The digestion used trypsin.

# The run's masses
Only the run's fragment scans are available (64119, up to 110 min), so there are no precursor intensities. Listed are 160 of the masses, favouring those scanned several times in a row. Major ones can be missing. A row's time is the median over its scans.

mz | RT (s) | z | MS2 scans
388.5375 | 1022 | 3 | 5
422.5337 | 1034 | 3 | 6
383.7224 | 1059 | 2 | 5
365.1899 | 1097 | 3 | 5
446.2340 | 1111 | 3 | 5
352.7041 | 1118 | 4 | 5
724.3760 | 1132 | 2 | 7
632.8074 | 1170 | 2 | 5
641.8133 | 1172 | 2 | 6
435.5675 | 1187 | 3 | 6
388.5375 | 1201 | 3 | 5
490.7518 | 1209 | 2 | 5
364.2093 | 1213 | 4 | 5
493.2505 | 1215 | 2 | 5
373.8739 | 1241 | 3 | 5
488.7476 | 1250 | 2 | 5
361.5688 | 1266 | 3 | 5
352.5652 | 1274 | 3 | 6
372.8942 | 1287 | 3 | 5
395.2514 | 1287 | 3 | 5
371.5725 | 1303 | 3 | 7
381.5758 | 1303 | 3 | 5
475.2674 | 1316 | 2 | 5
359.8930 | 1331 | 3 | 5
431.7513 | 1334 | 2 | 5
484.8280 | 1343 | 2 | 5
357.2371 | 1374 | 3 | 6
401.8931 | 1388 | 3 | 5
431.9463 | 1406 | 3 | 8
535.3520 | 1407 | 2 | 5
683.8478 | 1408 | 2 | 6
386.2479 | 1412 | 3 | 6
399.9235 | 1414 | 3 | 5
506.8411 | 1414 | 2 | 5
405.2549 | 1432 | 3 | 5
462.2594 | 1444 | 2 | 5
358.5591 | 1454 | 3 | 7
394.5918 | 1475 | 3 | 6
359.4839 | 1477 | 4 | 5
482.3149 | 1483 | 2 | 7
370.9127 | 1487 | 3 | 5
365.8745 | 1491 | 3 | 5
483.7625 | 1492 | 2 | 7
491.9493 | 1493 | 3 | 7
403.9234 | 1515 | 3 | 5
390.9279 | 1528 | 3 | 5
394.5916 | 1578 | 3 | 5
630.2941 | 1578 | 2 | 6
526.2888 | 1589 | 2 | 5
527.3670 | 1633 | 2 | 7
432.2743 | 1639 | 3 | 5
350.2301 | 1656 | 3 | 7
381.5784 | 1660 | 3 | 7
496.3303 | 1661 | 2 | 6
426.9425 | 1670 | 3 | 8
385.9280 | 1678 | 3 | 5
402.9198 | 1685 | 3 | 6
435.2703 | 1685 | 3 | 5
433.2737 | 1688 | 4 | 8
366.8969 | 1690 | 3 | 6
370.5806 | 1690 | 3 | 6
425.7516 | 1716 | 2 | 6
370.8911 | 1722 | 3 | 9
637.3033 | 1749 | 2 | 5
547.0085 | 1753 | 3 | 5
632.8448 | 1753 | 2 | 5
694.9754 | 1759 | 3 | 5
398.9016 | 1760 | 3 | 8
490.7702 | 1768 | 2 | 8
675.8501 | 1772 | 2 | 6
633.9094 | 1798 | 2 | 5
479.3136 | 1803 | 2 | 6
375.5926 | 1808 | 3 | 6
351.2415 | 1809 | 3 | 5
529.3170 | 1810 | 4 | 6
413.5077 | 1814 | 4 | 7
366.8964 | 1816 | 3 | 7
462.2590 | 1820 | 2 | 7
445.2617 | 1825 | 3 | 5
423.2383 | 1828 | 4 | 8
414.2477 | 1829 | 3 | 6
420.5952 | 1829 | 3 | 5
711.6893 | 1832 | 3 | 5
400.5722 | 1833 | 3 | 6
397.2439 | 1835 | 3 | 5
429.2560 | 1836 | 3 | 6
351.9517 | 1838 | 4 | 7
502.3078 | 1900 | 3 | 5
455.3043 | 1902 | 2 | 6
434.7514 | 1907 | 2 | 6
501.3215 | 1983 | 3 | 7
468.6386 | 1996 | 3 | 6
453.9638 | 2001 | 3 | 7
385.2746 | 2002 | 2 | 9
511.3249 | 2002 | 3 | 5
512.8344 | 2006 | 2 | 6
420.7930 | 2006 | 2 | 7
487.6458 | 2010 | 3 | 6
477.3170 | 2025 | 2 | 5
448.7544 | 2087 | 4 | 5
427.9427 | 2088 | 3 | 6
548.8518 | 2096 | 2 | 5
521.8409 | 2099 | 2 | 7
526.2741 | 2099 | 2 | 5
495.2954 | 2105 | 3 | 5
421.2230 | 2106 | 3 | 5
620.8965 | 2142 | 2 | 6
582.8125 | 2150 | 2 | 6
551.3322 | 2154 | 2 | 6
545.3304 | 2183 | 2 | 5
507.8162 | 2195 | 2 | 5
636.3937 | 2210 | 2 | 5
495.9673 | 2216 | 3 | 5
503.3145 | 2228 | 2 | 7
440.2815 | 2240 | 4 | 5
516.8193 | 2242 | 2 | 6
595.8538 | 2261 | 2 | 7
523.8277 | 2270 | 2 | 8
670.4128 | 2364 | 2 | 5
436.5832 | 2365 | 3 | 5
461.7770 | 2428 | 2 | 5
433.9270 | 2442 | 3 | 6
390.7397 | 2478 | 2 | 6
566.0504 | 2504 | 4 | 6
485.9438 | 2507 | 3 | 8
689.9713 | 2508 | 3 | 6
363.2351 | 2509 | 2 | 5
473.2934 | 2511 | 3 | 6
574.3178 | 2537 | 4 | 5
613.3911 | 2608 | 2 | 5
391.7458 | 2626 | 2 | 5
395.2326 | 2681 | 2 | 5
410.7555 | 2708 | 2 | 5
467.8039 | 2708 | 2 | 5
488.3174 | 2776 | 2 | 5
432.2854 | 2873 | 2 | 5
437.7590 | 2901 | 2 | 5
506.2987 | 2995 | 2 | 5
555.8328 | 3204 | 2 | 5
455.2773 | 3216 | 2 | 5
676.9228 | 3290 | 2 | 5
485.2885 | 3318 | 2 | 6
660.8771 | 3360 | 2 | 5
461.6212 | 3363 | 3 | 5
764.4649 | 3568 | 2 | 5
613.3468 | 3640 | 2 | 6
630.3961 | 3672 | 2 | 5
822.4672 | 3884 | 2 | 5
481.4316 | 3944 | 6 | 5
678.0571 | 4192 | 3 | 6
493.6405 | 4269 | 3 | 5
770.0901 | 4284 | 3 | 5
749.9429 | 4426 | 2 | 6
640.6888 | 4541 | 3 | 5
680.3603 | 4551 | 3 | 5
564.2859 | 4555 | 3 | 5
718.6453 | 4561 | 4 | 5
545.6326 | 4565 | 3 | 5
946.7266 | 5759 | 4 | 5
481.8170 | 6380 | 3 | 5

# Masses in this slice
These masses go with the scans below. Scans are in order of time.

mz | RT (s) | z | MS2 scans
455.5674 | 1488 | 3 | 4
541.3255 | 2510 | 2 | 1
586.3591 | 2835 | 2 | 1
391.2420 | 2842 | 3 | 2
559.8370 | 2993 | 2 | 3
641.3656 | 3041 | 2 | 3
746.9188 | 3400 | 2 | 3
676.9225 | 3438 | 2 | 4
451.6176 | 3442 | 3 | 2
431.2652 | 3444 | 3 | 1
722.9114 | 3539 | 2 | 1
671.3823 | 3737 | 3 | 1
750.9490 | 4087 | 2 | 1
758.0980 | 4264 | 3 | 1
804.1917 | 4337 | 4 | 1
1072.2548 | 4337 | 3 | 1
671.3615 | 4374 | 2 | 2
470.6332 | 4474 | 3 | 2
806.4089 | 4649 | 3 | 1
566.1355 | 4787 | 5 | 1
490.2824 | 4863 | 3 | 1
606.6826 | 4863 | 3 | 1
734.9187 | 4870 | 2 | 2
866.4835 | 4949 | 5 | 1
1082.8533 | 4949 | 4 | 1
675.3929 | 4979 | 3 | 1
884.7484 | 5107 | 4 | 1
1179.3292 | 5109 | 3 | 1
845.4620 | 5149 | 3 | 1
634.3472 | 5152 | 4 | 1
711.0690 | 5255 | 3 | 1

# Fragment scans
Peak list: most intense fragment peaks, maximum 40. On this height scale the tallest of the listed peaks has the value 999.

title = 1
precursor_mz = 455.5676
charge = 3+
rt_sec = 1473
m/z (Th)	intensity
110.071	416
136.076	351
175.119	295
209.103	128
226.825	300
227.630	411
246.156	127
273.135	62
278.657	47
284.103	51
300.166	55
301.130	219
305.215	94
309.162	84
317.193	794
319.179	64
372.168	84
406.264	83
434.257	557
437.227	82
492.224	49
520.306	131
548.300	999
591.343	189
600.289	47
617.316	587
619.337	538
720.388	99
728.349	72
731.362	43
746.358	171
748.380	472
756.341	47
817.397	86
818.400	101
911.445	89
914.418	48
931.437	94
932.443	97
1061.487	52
Ion assignments: 175.119 = y1, 246.156 = y2, 317.193 = y3, 227.630 = y4 2+, 617.316 = y5, 309.162 = y5 2+, 746.358 = y6, 817.397 = y7, 273.135 = y7 3+, 931.437 = y8, 434.257 = b1, 548.300 = b2, 619.337 = b3, 748.380 = b4, 911.445 = b5, 300.166 = y3-NH3, 437.227 = y4-NH3, 600.289 = y5-NH3, 728.349 = y6-H2O, 914.418 = y8-NH3, 406.264 = a1, 520.306 = a2, 591.343 = a3, 720.388 = a4, 209.103 = HA internal, 301.130 = YH internal, 372.168 = YHA internal, 110.071 = imm. H, 136.076 = imm. Y, 305.215 = whole tag, 932.443 = y8 isotope
Assignment: [TMTpro]-ENAEYHAAR, probability 0.99

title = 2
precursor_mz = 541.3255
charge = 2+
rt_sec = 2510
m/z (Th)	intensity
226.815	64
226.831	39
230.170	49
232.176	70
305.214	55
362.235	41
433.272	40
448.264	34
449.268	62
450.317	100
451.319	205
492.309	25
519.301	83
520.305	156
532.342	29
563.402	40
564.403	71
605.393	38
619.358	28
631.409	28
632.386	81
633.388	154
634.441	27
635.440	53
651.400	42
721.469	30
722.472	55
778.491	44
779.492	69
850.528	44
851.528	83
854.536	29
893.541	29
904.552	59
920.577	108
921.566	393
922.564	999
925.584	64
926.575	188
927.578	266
Ion assignments: nothing assigned
Assignment: unidentified

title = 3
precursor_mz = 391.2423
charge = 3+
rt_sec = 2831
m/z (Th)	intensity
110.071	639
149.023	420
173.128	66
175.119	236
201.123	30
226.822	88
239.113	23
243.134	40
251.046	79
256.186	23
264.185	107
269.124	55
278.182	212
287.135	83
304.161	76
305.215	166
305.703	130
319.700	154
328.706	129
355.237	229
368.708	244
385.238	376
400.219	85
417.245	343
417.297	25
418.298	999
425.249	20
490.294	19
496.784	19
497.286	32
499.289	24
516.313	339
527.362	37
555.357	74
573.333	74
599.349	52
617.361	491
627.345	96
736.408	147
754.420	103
Ion assignments: 175.119 = y1, 304.161 = y2, 417.245 = y3, 516.313 = y4, 617.361 = y5, 754.420 = y6, 418.298 = b1, 555.357 = b2, 278.182 = b2 2+, 328.706 = b3 2+, 287.135 = y2-NH3, 400.219 = y3-NH3, 499.289 = y4-NH3, 599.349 = y5-H2O, 736.408 = y6-H2O, 368.708 = y6-H2O 2+, 319.700 = b3-H2O 2+, 490.294 = b6-H2O 2+, 527.362 = a2, 385.238 = precursor-H2O 3+, 173.128 = TV-CO internal, 201.123 = TV internal, 239.113 = HT internal, 243.134 = LE internal, 110.071 = imm. H, 305.215 = whole tag
Assignment: [TMTpro]-LHTVLER, probability 0.99

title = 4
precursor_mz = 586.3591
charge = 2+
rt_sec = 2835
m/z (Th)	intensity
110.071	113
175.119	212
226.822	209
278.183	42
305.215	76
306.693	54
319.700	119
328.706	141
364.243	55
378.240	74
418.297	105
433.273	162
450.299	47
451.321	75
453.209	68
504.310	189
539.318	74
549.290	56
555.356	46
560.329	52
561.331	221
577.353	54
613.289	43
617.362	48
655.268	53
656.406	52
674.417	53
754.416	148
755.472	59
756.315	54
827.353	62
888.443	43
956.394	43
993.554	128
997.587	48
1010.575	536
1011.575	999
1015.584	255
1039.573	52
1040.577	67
The same neutral mass as scan 3, at another charge and at about the same time. Recurring here: that scan's b1, b2, y1, y5 and y6.
Ion assignments: 175.119 = y1, 617.362 = y5, 754.416 = y6, 418.297 = b1, 555.356 = b2, 656.406 = b3, 755.472 = b4, 378.240 = b4 2+, 577.353 = precursor-H2O 2+, 110.071 = imm. H, 305.215 = whole tag
Assignment: [TMTpro]-LHTVLER, probability 0.99
Likely co-fragmented peptide: [TMTpro]-QQIEEATSDYDR, 3+, precursor 586.95. Ions: 453.209 = y3, 561.331 = b2, 655.268 = y5, 674.417 = b3, 756.315 = y6, 827.353 = y7, 956.394 = y8

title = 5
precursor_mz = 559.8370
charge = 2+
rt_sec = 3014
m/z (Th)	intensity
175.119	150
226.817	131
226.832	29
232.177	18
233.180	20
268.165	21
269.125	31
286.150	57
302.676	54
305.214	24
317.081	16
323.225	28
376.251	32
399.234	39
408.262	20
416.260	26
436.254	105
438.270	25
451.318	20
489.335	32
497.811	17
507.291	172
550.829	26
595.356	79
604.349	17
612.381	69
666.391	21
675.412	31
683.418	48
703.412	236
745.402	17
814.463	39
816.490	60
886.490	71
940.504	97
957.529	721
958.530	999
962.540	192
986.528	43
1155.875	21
Ion assignments: 175.119 = y1, 416.260 = y3, 612.381 = y5, 683.418 = y6, 436.254 = b1, 507.291 = b2, 604.349 = b3, 703.412 = b4, 816.490 = b5, 286.150 = y2-NH3, 399.234 = y3-NH3, 595.356 = y5-NH3, 666.391 = y6-NH3, 408.262 = a1, 675.412 = a4, 550.829 = precursor-H2O 2+, 268.165 = APV internal, 438.270 = PVIQ internal, 305.214 = whole tag
Assignment: [TMTpro]-MAPVIQR, probability 0.99

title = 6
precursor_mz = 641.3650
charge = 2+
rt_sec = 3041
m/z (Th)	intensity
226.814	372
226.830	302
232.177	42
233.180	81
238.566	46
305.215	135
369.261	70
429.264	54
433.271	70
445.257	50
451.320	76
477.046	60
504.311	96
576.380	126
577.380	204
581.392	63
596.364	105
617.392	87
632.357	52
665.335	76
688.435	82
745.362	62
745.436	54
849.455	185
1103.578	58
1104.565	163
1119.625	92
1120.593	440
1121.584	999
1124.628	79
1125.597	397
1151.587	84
Ion assignments: 665.335 = y6, 849.455 = y8, 433.271 = b1, 504.311 = b2, 617.392 = b3, 688.435 = b4, 632.357 = precursor-H2O 2+, 305.215 = whole tag
Assignment: [TMTpro]-QAIANSFAR, probability 0.90

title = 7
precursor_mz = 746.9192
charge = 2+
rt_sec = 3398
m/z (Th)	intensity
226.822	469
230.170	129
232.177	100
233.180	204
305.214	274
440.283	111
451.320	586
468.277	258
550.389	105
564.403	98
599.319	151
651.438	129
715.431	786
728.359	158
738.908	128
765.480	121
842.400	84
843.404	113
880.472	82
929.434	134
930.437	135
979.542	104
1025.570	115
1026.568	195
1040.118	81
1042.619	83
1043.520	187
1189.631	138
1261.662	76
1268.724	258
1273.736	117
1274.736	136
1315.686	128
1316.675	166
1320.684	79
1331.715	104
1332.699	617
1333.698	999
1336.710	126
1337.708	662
Ion assignments: 451.320 = y1, 564.403 = y2, 651.438 = y3, 765.480 = y4, 1025.570 = y6, 468.277 = b1, 599.319 = b2, 728.359 = b3, 842.400 = b4, 929.434 = b5, 440.283 = a1, 305.214 = whole tag, 930.437 = b5 isotope
Assignment: [TMTpro]-YMENSLK[TMTpro], probability 0.99

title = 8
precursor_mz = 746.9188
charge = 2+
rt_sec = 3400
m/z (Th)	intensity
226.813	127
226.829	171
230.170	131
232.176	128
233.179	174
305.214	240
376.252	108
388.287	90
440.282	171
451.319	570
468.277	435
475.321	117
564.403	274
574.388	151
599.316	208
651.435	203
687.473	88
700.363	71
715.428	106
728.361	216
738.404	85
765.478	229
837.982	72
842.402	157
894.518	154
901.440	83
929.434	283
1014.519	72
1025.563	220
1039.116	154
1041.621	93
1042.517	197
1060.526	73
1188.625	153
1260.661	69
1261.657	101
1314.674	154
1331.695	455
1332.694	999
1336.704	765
Same precursor as scan 7 and at about the same time. The peaks in common include scan 7's b3, b4, b5, y1, y2, y3, y4 and y6.
Ion assignments: 451.319 = y1, 564.403 = y2, 651.435 = y3, 765.478 = y4, 894.518 = y5, 1025.563 = y6, 468.277 = b1, 599.316 = b2, 728.361 = b3, 842.402 = b4, 929.434 = b5, 1042.517 = b6, 440.282 = a1, 700.363 = a3, 901.440 = a5, 1014.519 = a6, 738.404 = precursor-NH3 2+, 305.214 = whole tag
Assignment: [TMTpro]-YMENSLK[TMTpro], probability 0.99

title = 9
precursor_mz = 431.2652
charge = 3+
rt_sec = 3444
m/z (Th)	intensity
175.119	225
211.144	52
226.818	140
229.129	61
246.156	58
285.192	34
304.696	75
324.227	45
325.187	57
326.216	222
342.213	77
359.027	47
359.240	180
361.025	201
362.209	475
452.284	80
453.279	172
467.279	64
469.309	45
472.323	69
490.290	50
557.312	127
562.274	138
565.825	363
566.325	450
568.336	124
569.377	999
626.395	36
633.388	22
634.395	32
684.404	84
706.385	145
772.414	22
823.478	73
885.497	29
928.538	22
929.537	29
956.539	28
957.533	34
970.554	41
Ion assignments: 175.119 = y1, 246.156 = y2, 359.240 = y3, 472.323 = y4, 569.377 = y5, 285.192 = y5 2+, 684.404 = y6, 452.284 = b1, 304.696 = b2 2+, 362.209 = b3 2+, 467.279 = b5 2+, 229.129 = y2-NH3, 342.213 = y3-NH3, 823.478 = y7-NH3, 706.385 = b3-NH3, 211.144 = PI internal, 324.227 = PIL internal
Assignment: [TMTpro]-FRDPILAR, probability 0.99

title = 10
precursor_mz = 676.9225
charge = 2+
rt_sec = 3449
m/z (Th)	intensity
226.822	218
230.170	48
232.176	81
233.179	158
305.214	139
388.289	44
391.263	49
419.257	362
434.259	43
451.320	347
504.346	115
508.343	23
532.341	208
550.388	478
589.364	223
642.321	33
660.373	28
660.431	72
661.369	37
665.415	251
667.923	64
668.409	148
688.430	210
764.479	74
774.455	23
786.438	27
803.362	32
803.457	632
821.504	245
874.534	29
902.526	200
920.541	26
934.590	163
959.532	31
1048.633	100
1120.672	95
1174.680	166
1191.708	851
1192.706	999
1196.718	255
Ion assignments: 451.320 = y1, 550.388 = y2, 665.415 = y3, 764.479 = y4, 821.504 = y5, 934.590 = y6, 419.257 = b1, 532.341 = b2, 589.364 = b3, 688.430 = b4, 803.457 = b5, 902.526 = b6, 786.438 = b5-NH3, 391.263 = a1, 504.346 = a2, 660.431 = a4, 874.534 = a6, 667.923 = precursor-H2O 2+, 668.409 = precursor-NH3 2+, 305.214 = whole tag
Assignment: [TMTpro]-NLGVDVK[TMTpro], probability 0.99

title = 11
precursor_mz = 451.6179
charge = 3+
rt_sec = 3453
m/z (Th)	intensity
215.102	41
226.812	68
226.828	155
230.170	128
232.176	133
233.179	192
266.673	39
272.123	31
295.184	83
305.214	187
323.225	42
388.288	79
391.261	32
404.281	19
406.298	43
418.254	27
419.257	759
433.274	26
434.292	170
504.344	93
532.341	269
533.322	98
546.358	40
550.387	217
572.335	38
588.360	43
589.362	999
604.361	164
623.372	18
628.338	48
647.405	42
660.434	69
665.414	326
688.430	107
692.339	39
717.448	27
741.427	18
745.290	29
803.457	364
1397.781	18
Same neutral mass as scan 10, in a different charge state and at about the same time. Recurring here: scan 10's b1, b2, b3, b4, b5, y2 and y3.
Ion assignments: 550.387 = y2, 665.414 = y3, 419.257 = b1, 532.341 = b2, 589.362 = b3, 688.430 = b4, 803.457 = b5, 434.292 = y1-NH3, 647.405 = y3-H2O, 572.335 = b3-NH3, 391.261 = a1, 504.344 = a2, 660.434 = a4, 215.102 = VD internal, 272.123 = GVD internal, 305.214 = whole tag
Assignment: [TMTpro]-NLGVDVK[TMTpro], probability 0.99

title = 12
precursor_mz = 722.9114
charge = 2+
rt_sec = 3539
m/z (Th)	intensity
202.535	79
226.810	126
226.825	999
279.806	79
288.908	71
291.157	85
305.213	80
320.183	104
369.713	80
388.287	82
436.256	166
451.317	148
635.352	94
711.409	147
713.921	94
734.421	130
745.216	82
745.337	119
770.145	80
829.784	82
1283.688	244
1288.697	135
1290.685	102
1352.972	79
Ion assignments: 451.317 = y1, 711.409 = y3, 436.256 = b1, 635.352 = b3, 734.421 = b4, 305.213 = whole tag
Assignment: [TMTpro]-MQAVMEK[TMTpro], probability 0.50

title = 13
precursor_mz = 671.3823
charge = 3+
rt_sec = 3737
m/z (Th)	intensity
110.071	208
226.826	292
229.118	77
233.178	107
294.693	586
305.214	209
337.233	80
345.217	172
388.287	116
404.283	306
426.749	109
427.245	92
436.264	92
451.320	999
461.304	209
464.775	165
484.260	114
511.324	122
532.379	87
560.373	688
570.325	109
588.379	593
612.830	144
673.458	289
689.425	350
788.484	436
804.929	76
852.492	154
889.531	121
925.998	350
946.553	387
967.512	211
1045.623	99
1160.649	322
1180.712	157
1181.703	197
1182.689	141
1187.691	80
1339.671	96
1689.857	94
Ion assignments: 451.320 = y1, 588.379 = y2, 294.693 = y2 2+, 689.425 = y3, 345.217 = y3 2+, 852.492 = y4, 426.749 = y4 2+, 967.512 = y5, 484.260 = y5 2+, 612.830 = y8 2+, 1339.671 = y9, 804.929 = y12 2+, 404.283 = b1, 461.304 = b2, 560.373 = b3, 673.458 = b4, 788.484 = b5, 889.531 = b6, 946.553 = b7, 1045.623 = b8, 1160.649 = b9, 532.379 = a3, 229.118 = ID internal, 110.071 = imm. H, 305.214 = whole tag
Assignment: [TMTpro]-VGVIDTGVDYTHK[TMTpro], probability 0.99

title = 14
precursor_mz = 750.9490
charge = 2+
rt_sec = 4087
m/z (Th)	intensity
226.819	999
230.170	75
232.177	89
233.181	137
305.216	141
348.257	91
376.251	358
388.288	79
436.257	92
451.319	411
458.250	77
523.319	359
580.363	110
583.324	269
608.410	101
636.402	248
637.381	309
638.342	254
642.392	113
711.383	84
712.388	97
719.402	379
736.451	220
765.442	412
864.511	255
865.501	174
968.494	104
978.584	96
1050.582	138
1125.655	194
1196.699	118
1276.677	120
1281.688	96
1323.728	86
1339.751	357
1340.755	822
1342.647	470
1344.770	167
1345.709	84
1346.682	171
Ion assignments: 451.319 = y1, 637.381 = y3, 865.501 = y5, 978.584 = y6, 1125.655 = y7, 376.251 = b1, 523.319 = b2, 636.402 = b3, 864.511 = b5, 1050.582 = b7, 348.257 = a1, 608.410 = a3, 305.216 = whole tag
Assignment: [TMTpro]-AFLIDDAK[TMTpro], probability 0.95

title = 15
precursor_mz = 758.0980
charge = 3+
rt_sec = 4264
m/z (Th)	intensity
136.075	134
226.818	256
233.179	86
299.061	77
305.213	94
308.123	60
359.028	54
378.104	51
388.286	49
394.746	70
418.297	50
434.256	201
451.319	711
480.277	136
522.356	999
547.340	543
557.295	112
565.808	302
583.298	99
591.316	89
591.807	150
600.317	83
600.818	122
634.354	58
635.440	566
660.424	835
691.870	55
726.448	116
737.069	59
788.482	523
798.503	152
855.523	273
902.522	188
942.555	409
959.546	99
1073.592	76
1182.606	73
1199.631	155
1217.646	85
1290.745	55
Ion assignments: 451.319 = y1, 522.356 = y2, 635.440 = y3, 798.503 = y4, 855.523 = y5, 942.555 = y6, 434.256 = b1, 547.340 = b2, 660.424 = b3, 788.482 = b4, 902.522 = b5, 959.546 = b6, 1073.592 = b7, 1217.646 = b9, 1199.631 = b9-H2O, 308.123 = SGY internal, 136.075 = imm. Y, 305.213 = whole tag
Assignment: [TMTpro]-EIIQNGNGSISGYLAK[TMTpro], probability 0.99

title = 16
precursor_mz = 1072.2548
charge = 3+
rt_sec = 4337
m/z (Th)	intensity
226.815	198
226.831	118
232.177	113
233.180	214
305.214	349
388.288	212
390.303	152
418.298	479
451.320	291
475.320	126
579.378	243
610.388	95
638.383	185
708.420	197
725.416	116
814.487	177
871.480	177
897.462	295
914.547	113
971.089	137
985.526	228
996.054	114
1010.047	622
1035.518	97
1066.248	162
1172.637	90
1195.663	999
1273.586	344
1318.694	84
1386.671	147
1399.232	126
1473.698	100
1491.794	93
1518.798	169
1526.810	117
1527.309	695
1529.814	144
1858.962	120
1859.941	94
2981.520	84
Ion assignments: 451.320 = y1, 579.378 = y2, 708.420 = y3, 871.480 = y4, 985.526 = y5, 1195.663 = y7, 814.487 = y8 2+, 914.547 = y10 2+, 971.089 = y11 2+, 418.298 = b1, 475.320 = b2, 638.383 = b3, 725.416 = b4, 897.462 = b6, 1273.586 = b10, 1386.671 = b11, 1473.698 = b12, 1010.047 = b14 2+, 390.303 = a1, 610.388 = a3, 1066.248 = precursor-NH3 3+, 305.214 = whole tag
Assignment: [TMTpro]-IGYSGDSSSDISLK[TMTpro]PLNYEQK[TMTpro] at M+1, probability 0.99

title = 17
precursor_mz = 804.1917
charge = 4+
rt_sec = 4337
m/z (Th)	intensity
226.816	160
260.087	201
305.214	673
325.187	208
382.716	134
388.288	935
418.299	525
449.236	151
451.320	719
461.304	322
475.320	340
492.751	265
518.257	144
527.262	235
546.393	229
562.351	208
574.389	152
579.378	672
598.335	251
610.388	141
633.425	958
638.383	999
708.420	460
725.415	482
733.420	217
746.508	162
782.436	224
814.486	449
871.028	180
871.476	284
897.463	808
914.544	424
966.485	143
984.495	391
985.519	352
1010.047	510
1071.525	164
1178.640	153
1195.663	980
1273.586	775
Ion assignments: 451.320 = y1, 579.378 = y2, 708.420 = y3, 871.476 = y4, 985.519 = y5, 1195.663 = y7, 598.335 = y7 2+, 814.486 = y8 2+, 871.028 = y9 2+, 914.544 = y10 2+, 418.299 = b1, 475.320 = b2, 638.383 = b3, 725.415 = b4, 782.436 = b5, 897.463 = b6, 984.495 = b7, 1071.525 = b8, 1273.586 = b10, 1010.047 = b14 2+, 562.351 = y2-NH3, 1178.640 = y7-NH3, 966.485 = b7-H2O, 610.388 = a3, 260.087 = SGD internal, 325.187 = PLN internal, 546.393 = LK[TMTpro] internal, 633.425 = SLK[TMTpro] internal, 746.508 = ISLK[TMTpro] internal, 305.214 = whole tag
Assignment: [TMTpro]-IGYSGDSSSDISLK[TMTpro]PLNYEQK[TMTpro], probability 0.99

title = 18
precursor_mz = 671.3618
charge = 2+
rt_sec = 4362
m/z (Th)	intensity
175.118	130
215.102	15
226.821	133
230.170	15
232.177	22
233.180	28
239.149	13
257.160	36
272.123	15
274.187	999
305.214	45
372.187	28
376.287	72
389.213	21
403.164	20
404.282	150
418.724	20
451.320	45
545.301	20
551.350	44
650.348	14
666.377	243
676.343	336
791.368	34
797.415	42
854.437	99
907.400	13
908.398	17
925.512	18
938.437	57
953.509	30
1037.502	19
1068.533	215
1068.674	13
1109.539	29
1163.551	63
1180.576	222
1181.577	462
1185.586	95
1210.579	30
Ion assignments: 175.118 = y1, 274.187 = y2, 389.213 = y3, 545.301 = y5, 676.343 = y6, 791.368 = y7, 938.437 = y8, 404.282 = b1, 551.350 = b2, 666.377 = b3, 797.415 = b4, 854.437 = b5, 953.509 = b6, 1068.533 = b7, 257.160 = y2-NH3, 372.187 = y3-NH3, 376.287 = a1, 925.512 = a6, 215.102 = VD internal, 272.123 = GVD internal, 403.164 = DMGV internal, 305.214 = whole tag
Assignment: [TMTpro]-VFDMGVDVR, probability 0.99

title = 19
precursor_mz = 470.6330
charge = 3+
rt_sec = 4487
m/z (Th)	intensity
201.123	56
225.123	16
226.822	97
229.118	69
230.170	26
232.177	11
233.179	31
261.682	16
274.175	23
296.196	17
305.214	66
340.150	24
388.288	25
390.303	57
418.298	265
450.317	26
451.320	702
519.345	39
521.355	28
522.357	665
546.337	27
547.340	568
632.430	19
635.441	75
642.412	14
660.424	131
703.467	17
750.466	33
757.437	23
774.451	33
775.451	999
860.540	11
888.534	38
Ion assignments: 451.320 = y1, 522.357 = y2, 261.682 = y2 2+, 635.441 = y3, 750.466 = y4, 418.298 = b1, 547.340 = b2, 660.424 = b3, 775.451 = b4, 888.534 = b5, 642.412 = b3-H2O, 757.437 = b4-H2O, 390.303 = a1, 519.345 = a2, 632.430 = a3, 860.540 = a5, 201.123 = LD-CO internal, 229.118 = LD internal, 305.214 = whole tag
Assignment: [TMTpro]-IELDLAK[TMTpro], probability 0.95

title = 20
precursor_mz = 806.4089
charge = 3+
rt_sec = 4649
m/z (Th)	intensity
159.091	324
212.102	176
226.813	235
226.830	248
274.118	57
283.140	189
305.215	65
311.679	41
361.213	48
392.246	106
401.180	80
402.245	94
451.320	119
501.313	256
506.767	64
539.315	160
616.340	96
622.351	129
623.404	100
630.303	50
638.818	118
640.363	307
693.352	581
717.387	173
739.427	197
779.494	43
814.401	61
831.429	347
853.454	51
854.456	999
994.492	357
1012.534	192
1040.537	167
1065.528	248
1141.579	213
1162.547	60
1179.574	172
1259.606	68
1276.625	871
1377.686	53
Ion assignments: 402.245 = y3, 501.313 = y4, 616.340 = y5, 717.387 = y6, 831.429 = y7, 994.492 = y8, 1065.528 = y9, 1179.574 = y10, 1276.625 = y11, 638.818 = y11 2+, 1377.686 = y12, 392.246 = b1, 539.315 = b2, 640.363 = b3, 739.427 = b4, 854.456 = b5, 1040.537 = b6, 1141.579 = b7, 814.401 = y7-NH3, 1162.547 = y10-NH3, 1259.606 = y11-NH3, 630.303 = y11-NH3 2+, 622.351 = b3-H2O, 1012.534 = a6, 212.102 = PN internal, 283.140 = PNA internal, 401.180 = VDW internal, 159.091 = imm. W, 305.215 = whole tag
Assignment: [TMTpro]-SFTVDWTPNAYNTDVQVR, probability 0.99

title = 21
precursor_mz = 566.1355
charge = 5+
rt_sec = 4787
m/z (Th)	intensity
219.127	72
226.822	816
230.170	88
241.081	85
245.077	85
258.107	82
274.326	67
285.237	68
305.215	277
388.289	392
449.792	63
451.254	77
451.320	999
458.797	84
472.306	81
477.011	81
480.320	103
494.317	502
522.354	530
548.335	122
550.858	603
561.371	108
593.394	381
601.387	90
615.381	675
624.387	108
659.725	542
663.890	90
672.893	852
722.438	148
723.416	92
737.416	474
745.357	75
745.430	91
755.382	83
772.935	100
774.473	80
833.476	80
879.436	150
Ion assignments: 451.320 = y1, 522.354 = y2, 593.394 = y3, 722.438 = y4, 458.797 = b5 2+, 494.317 = b6 2+, 550.858 = b7 2+, 615.381 = b8 2+, 672.893 = b9 2+, 737.416 = b10 2+, 772.935 = b11 2+, 659.725 = b12 3+, 745.430 = b14 3+, 833.476 = y5-NH3, 449.792 = b5-H2O 2+, 663.890 = b9-H2O 2+, 245.077 = ED internal, 258.107 = QE internal, 561.371 = K[TMTpro]Q internal, 305.215 = whole tag
Assignment: [TMTpro]-RQLLTALEDEAK[TMTpro]QEAAK[TMTpro], probability 0.99

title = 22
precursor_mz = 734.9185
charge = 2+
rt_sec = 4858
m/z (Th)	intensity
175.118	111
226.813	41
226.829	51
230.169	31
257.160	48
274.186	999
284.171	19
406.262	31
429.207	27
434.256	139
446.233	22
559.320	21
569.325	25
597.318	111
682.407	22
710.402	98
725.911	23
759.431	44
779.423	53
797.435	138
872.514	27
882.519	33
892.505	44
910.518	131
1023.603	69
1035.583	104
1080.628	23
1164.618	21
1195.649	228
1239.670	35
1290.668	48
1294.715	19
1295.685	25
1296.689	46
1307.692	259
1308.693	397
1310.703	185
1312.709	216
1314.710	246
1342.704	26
Ion assignments: 175.118 = y1, 274.186 = y2, 446.233 = y4, 559.320 = y5, 759.431 = y7, 872.514 = y8, 1035.583 = y9, 434.256 = b1, 597.318 = b2, 710.402 = b3, 797.435 = b4, 910.518 = b5, 1023.603 = b6, 1080.628 = b7, 1195.649 = b8, 1294.715 = b9, 257.160 = y2-NH3, 429.207 = y4-NH3, 779.423 = b4-H2O, 892.505 = b5-H2O, 406.262 = a1, 569.325 = a2, 682.407 = a3, 882.519 = a5, 725.911 = precursor-H2O 2+
Assignment: [TMTpro]-EYLSLIGDVR, probability 0.99

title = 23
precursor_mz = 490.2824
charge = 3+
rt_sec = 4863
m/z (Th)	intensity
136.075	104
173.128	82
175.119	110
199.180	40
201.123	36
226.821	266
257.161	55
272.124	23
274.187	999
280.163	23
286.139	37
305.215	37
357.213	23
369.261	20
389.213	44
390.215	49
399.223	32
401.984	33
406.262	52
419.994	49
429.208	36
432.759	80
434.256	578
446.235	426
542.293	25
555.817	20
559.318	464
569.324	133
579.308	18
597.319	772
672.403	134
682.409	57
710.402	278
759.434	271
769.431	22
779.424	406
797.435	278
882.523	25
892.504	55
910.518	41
Same neutral mass as scan 22, at another charge and at about the same time. Recurring here: scan 22's b3, b4, b5, y1, y2, y4, y5 and y7.
Ion assignments: 175.119 = y1, 274.187 = y2, 389.213 = y3, 446.235 = y4, 559.318 = y5, 280.163 = y5 2+, 672.403 = y6, 759.434 = y7, 434.256 = b1, 597.319 = b2, 710.402 = b3, 797.435 = b4, 910.518 = b5, 257.161 = y2-NH3, 429.208 = y4-NH3, 542.293 = y5-NH3, 579.308 = b2-H2O, 779.424 = b4-H2O, 892.504 = b5-H2O, 406.262 = a1, 569.324 = a2, 682.409 = a3, 882.523 = a5, 173.128 = LS-CO internal, 201.123 = LS internal, 272.124 = GDV internal, 286.139 = IGD internal, 399.223 = LIGD internal, 136.075 = imm. Y, 305.215 = whole tag
Assignment: [TMTpro]-EYLSLIGDVR, probability 0.99

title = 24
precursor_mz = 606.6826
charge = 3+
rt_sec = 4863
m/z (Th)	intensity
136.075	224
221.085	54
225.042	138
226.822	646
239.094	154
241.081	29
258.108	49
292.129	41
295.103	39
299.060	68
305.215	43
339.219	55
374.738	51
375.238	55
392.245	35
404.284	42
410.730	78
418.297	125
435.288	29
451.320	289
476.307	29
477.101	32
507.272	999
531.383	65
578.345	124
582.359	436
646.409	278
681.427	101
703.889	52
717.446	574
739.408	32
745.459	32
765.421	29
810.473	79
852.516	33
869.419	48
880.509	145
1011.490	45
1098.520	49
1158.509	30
Ion assignments: 451.320 = y1, 582.359 = y2, 681.427 = y3, 810.473 = y4, 418.297 = b1, 531.383 = b2, 646.409 = b3, 717.446 = b4, 880.509 = b5, 852.516 = a5, 258.108 = QE internal, 292.129 = YQ internal, 136.075 = imm. Y, 305.215 = whole tag
Assignment: [TMTpro]-IIDAYQEVMK[TMTpro], probability 0.99

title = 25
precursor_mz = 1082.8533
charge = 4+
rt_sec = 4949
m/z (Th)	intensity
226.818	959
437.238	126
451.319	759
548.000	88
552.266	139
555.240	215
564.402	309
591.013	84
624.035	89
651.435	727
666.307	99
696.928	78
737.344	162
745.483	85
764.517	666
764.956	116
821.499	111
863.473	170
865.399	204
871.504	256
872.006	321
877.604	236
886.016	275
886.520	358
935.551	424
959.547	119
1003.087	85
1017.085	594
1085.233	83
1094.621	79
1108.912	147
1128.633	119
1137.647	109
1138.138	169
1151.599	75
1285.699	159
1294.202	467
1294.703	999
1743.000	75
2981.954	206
Ion assignments: 451.319 = y1, 564.402 = y2, 651.435 = y3, 764.517 = y4, 877.604 = y5, 871.504 = y13 2+, 959.547 = b7, 764.956 = b9 2+, 821.499 = b10 2+, 548.000 = b10 3+, 886.016 = b11 2+, 591.013 = b11 3+, 935.551 = b12 2+, 624.035 = b12 3+, 1017.085 = b13 2+, 1137.647 = b16 2+, 1294.202 = b19 2+, 1128.633 = b16-H2O 2+, 1285.699 = b19-NH3 2+, 437.238 = PPLE internal, 552.266 = PPLED internal, 555.240 = PGSPTD internal, 666.307 = PPLEDN internal, 872.006 = y13 2+ isotope, 886.520 = b11 2+ isotope, 1294.703 = b19 2+ isotope
Assignment: [TMTpro]-AQGILGDK[TMTpro]HIEVYPGSPTDPPLEDNAQILSIK[TMTpro], probability 0.90

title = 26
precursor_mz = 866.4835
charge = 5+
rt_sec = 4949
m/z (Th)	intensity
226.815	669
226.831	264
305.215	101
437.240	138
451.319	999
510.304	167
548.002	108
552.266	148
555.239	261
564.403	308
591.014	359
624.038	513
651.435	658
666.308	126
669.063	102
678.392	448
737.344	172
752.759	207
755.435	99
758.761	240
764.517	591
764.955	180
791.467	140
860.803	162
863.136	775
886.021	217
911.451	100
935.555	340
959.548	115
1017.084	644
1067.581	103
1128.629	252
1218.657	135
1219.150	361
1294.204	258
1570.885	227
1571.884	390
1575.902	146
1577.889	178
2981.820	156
Same neutral mass as scan 25, in a different charge state and at about the same time. Recurring here: that scan's b12 2+, b12 3+, b13 2+, b19 2+, y1, y2, y3 and y4.
Ion assignments: 451.319 = y1, 564.403 = y2, 651.435 = y3, 764.517 = y4, 959.548 = b7, 764.955 = b9 2+, 510.304 = b9 3+, 548.002 = b10 3+, 886.021 = b11 2+, 591.014 = b11 3+, 935.555 = b12 2+, 624.038 = b12 3+, 1017.084 = b13 2+, 678.392 = b13 3+, 758.761 = b16 3+, 1294.204 = b19 2+, 863.136 = b19 3+, 1128.629 = b16-H2O 2+, 437.240 = PPLE internal, 552.266 = PPLED internal, 555.239 = PGSPTD internal, 666.308 = PPLEDN internal, 305.215 = whole tag
Assignment: [TMTpro]-AQGILGDK[TMTpro]HIEVYPGSPTDPPLEDNAQILSIK[TMTpro], probability 0.90

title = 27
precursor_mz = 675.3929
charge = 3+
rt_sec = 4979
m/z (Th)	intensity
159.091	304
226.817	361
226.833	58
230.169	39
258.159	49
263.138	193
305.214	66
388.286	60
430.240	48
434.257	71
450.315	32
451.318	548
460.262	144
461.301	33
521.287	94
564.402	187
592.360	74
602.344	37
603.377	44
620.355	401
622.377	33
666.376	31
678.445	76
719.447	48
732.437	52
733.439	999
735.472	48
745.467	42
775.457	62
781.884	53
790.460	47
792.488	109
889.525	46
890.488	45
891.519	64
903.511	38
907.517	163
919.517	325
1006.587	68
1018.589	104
Ion assignments: 451.318 = y1, 564.402 = y2, 678.445 = y3, 735.472 = y4, 792.488 = y5, 907.517 = y6, 1006.587 = y7, 434.257 = b1, 521.287 = b2, 620.355 = b3, 733.439 = b4, 919.517 = b5, 1018.589 = b6, 775.457 = y5-NH3, 890.488 = y6-NH3, 602.344 = b3-H2O, 592.360 = a3, 891.519 = a5, 159.091 = imm. W, 305.214 = whole tag
Assignment: [TMTpro]-ESVIWVVDGGNIK[TMTpro], probability 0.99

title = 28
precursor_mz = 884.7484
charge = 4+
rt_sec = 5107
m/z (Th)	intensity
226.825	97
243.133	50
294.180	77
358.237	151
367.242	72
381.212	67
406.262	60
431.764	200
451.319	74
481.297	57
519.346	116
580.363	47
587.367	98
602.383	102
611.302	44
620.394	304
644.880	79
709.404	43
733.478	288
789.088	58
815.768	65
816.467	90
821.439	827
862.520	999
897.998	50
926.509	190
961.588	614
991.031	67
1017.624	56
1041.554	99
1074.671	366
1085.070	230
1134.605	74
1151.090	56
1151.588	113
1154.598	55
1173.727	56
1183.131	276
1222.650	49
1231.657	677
Ion assignments: 451.319 = y1, 580.363 = y2, 1017.624 = y6, 1173.727 = y7, 587.367 = y7 2+, 644.880 = y8 2+, 709.404 = y9 2+, 816.467 = y11 2+, 897.998 = y12 2+, 926.509 = y13 2+, 991.031 = y14 2+, 1041.554 = y15 2+, 1085.070 = y16 2+, 1134.605 = y17 2+, 1183.131 = y18 2+, 789.088 = y18 3+, 1231.657 = y19 2+, 821.439 = y19 3+, 406.262 = b1, 519.346 = b2, 620.394 = b3, 733.478 = b4, 862.520 = b5, 961.588 = b6, 1074.671 = b7, 1222.650 = y19-H2O 2+, 602.383 = b3-H2O, 243.133 = LE internal, 294.180 = PPV internal, 381.212 = PPVS internal, 611.302 = PPVSTE internal
Assignment: [TMTpro]-TITLEVLPPVSTEGYTIEDRPVLQEK[TMTpro], probability 0.99

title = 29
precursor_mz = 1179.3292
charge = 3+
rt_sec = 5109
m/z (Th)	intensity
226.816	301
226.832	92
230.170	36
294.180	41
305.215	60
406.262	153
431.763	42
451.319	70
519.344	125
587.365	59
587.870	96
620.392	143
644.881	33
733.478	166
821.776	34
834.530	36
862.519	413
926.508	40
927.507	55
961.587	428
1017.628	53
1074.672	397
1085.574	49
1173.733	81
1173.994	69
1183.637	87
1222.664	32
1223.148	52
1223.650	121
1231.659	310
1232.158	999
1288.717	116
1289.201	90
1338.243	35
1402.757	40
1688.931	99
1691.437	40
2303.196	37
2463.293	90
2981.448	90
Same neutral mass as scan 28, in a different charge state and at about the same time. Shared peaks include that scan's b7, y1, y6, y7, y7 2+, y8 2+, y13 2+ and y19 2+.
Ion assignments: 451.319 = y1, 1017.628 = y6, 1173.733 = y7, 587.365 = y7 2+, 644.881 = y8 2+, 926.508 = y13 2+, 1231.659 = y19 2+, 406.262 = b1, 519.344 = b2, 620.392 = b3, 733.478 = b4, 862.519 = b5, 961.587 = b6, 1074.672 = b7, 1222.664 = y19-H2O 2+, 1223.148 = y19-NH3 2+, 834.530 = a5, 294.180 = PPV internal, 305.215 = whole tag, 1223.650 = y19-NH3 2+ isotope
Assignment: [TMTpro]-TITLEVLPPVSTEGYTIEDRPVLQEK[TMTpro], probability 0.90

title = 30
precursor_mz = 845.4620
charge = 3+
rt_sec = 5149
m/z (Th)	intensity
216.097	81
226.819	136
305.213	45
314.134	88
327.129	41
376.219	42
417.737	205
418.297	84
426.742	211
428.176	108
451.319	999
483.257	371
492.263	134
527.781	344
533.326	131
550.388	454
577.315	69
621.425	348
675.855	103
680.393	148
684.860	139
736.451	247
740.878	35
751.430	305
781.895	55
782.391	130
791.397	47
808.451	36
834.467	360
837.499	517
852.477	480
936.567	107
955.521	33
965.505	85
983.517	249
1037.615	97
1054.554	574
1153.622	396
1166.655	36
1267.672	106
Ion assignments: 451.319 = y1, 550.388 = y2, 621.425 = y3, 736.451 = y4, 837.499 = y5, 936.567 = y6, 1037.615 = y7, 1166.655 = y8, 418.297 = b1, 533.326 = b2, 680.393 = b3, 751.430 = b4, 852.477 = b5, 983.517 = b6, 1054.554 = b7, 1153.622 = b8, 1267.672 = b9, 834.467 = b5-H2O, 965.505 = b6-H2O, 955.521 = a6, 216.097 = NT internal, 305.213 = whole tag
Assignment: [TMTpro]-IDFATMAVNTETVTDAVK[TMTpro], probability 0.99

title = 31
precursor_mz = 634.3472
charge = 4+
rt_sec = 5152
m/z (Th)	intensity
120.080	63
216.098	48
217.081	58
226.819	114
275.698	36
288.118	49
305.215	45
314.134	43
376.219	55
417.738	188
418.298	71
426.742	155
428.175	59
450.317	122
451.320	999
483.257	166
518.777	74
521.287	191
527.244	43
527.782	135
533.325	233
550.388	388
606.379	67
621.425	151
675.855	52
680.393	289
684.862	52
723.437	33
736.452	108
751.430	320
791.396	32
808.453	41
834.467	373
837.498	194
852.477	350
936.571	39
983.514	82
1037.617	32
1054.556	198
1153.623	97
The same neutral mass as scan 30, in a different charge state and at about the same time. Shared peaks include scan 30's b8, y1, y2, y3, y4, y5, y6 and y7.
Ion assignments: 451.320 = y1, 550.388 = y2, 275.698 = y2 2+, 621.425 = y3, 736.452 = y4, 837.498 = y5, 936.571 = y6, 1037.617 = y7, 418.298 = b1, 533.325 = b2, 680.393 = b3, 751.430 = b4, 852.477 = b5, 983.514 = b6, 1054.556 = b7, 1153.623 = b8, 834.467 = b5-H2O, 723.437 = a4, 216.098 = NT internal, 217.081 = TD internal, 288.118 = TDA internal, 120.080 = imm. F, 305.215 = whole tag
Assignment: [TMTpro]-IDFATMAVNTETVTDAVK[TMTpro], probability 0.99

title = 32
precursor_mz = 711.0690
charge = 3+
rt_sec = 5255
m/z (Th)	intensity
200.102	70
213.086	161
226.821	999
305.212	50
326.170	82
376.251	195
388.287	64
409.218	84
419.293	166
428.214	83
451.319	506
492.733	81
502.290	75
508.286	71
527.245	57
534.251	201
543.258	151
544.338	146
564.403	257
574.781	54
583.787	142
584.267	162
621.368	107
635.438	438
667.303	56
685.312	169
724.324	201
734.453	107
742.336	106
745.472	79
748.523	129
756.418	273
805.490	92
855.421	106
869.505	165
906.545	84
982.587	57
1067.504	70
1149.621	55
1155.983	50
Ion assignments: 451.319 = y1, 564.403 = y2, 635.438 = y3, 748.523 = y4, 376.251 = b1, 527.245 = b2, 584.267 = b3, 685.312 = b4, 742.336 = b5, 855.421 = b6, 667.303 = b4-H2O, 724.324 = b5-H2O, 1067.504 = b8-H2O, 305.212 = whole tag
Assignment: [TMTpro]-AC[Trioxidation]GTGLETVAQIALK[TMTpro], probability 0.90

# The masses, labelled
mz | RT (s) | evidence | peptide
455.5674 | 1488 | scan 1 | [TMTpro]-ENAEYHAAR
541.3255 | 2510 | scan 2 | no label
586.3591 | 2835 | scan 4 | [TMTpro]-LHTVLER
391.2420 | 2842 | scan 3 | [TMTpro]-LHTVLER
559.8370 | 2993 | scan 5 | [TMTpro]-MAPVIQR
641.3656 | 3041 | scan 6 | [TMTpro]-QAIANSFAR
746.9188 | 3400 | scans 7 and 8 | [TMTpro]-YMENSLK[TMTpro]
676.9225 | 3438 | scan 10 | [TMTpro]-NLGVDVK[TMTpro]
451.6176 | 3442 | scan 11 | [TMTpro]-NLGVDVK[TMTpro]
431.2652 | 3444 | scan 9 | [TMTpro]-FRDPILAR
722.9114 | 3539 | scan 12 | [TMTpro]-MQAVMEK[TMTpro] (uncertain)
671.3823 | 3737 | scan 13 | [TMTpro]-VGVIDTGVDYTHK[TMTpro]
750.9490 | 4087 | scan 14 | [TMTpro]-AFLIDDAK[TMTpro]
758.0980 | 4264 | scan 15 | [TMTpro]-EIIQNGNGSISGYLAK[TMTpro]
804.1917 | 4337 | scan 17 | [TMTpro]-IGYSGDSSSDISLK[TMTpro]PLNYEQK[TMTpro]
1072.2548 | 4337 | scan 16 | [TMTpro]-IGYSGDSSSDISLK[TMTpro]PLNYEQK[TMTpro] at M+1
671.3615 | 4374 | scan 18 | [TMTpro]-VFDMGVDVR
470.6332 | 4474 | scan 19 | [TMTpro]-IELDLAK[TMTpro]
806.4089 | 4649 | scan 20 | [TMTpro]-SFTVDWTPNAYNTDVQVR
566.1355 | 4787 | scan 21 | [TMTpro]-RQLLTALEDEAK[TMTpro]QEAAK[TMTpro]
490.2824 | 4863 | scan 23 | [TMTpro]-EYLSLIGDVR
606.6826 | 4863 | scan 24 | [TMTpro]-IIDAYQEVMK[TMTpro]
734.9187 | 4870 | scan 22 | [TMTpro]-EYLSLIGDVR
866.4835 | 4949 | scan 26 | [TMTpro]-AQGILGDK[TMTpro]HIEVYPGSPTDPPLEDNAQILSIK[TMTpro]
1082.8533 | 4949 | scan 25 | [TMTpro]-AQGILGDK[TMTpro]HIEVYPGSPTDPPLEDNAQILSIK[TMTpro]
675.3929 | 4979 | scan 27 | [TMTpro]-ESVIWVVDGGNIK[TMTpro]
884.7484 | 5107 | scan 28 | [TMTpro]-TITLEVLPPVSTEGYTIEDRPVLQEK[TMTpro]
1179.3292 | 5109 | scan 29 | [TMTpro]-TITLEVLPPVSTEGYTIEDRPVLQEK[TMTpro]
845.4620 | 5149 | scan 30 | [TMTpro]-IDFATMAVNTETVTDAVK[TMTpro]
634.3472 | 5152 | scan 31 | [TMTpro]-IDFATMAVNTETVTDAVK[TMTpro]
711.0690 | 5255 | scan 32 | [TMTpro]-AC[Trioxidation]GTGLETVAQIALK[TMTpro]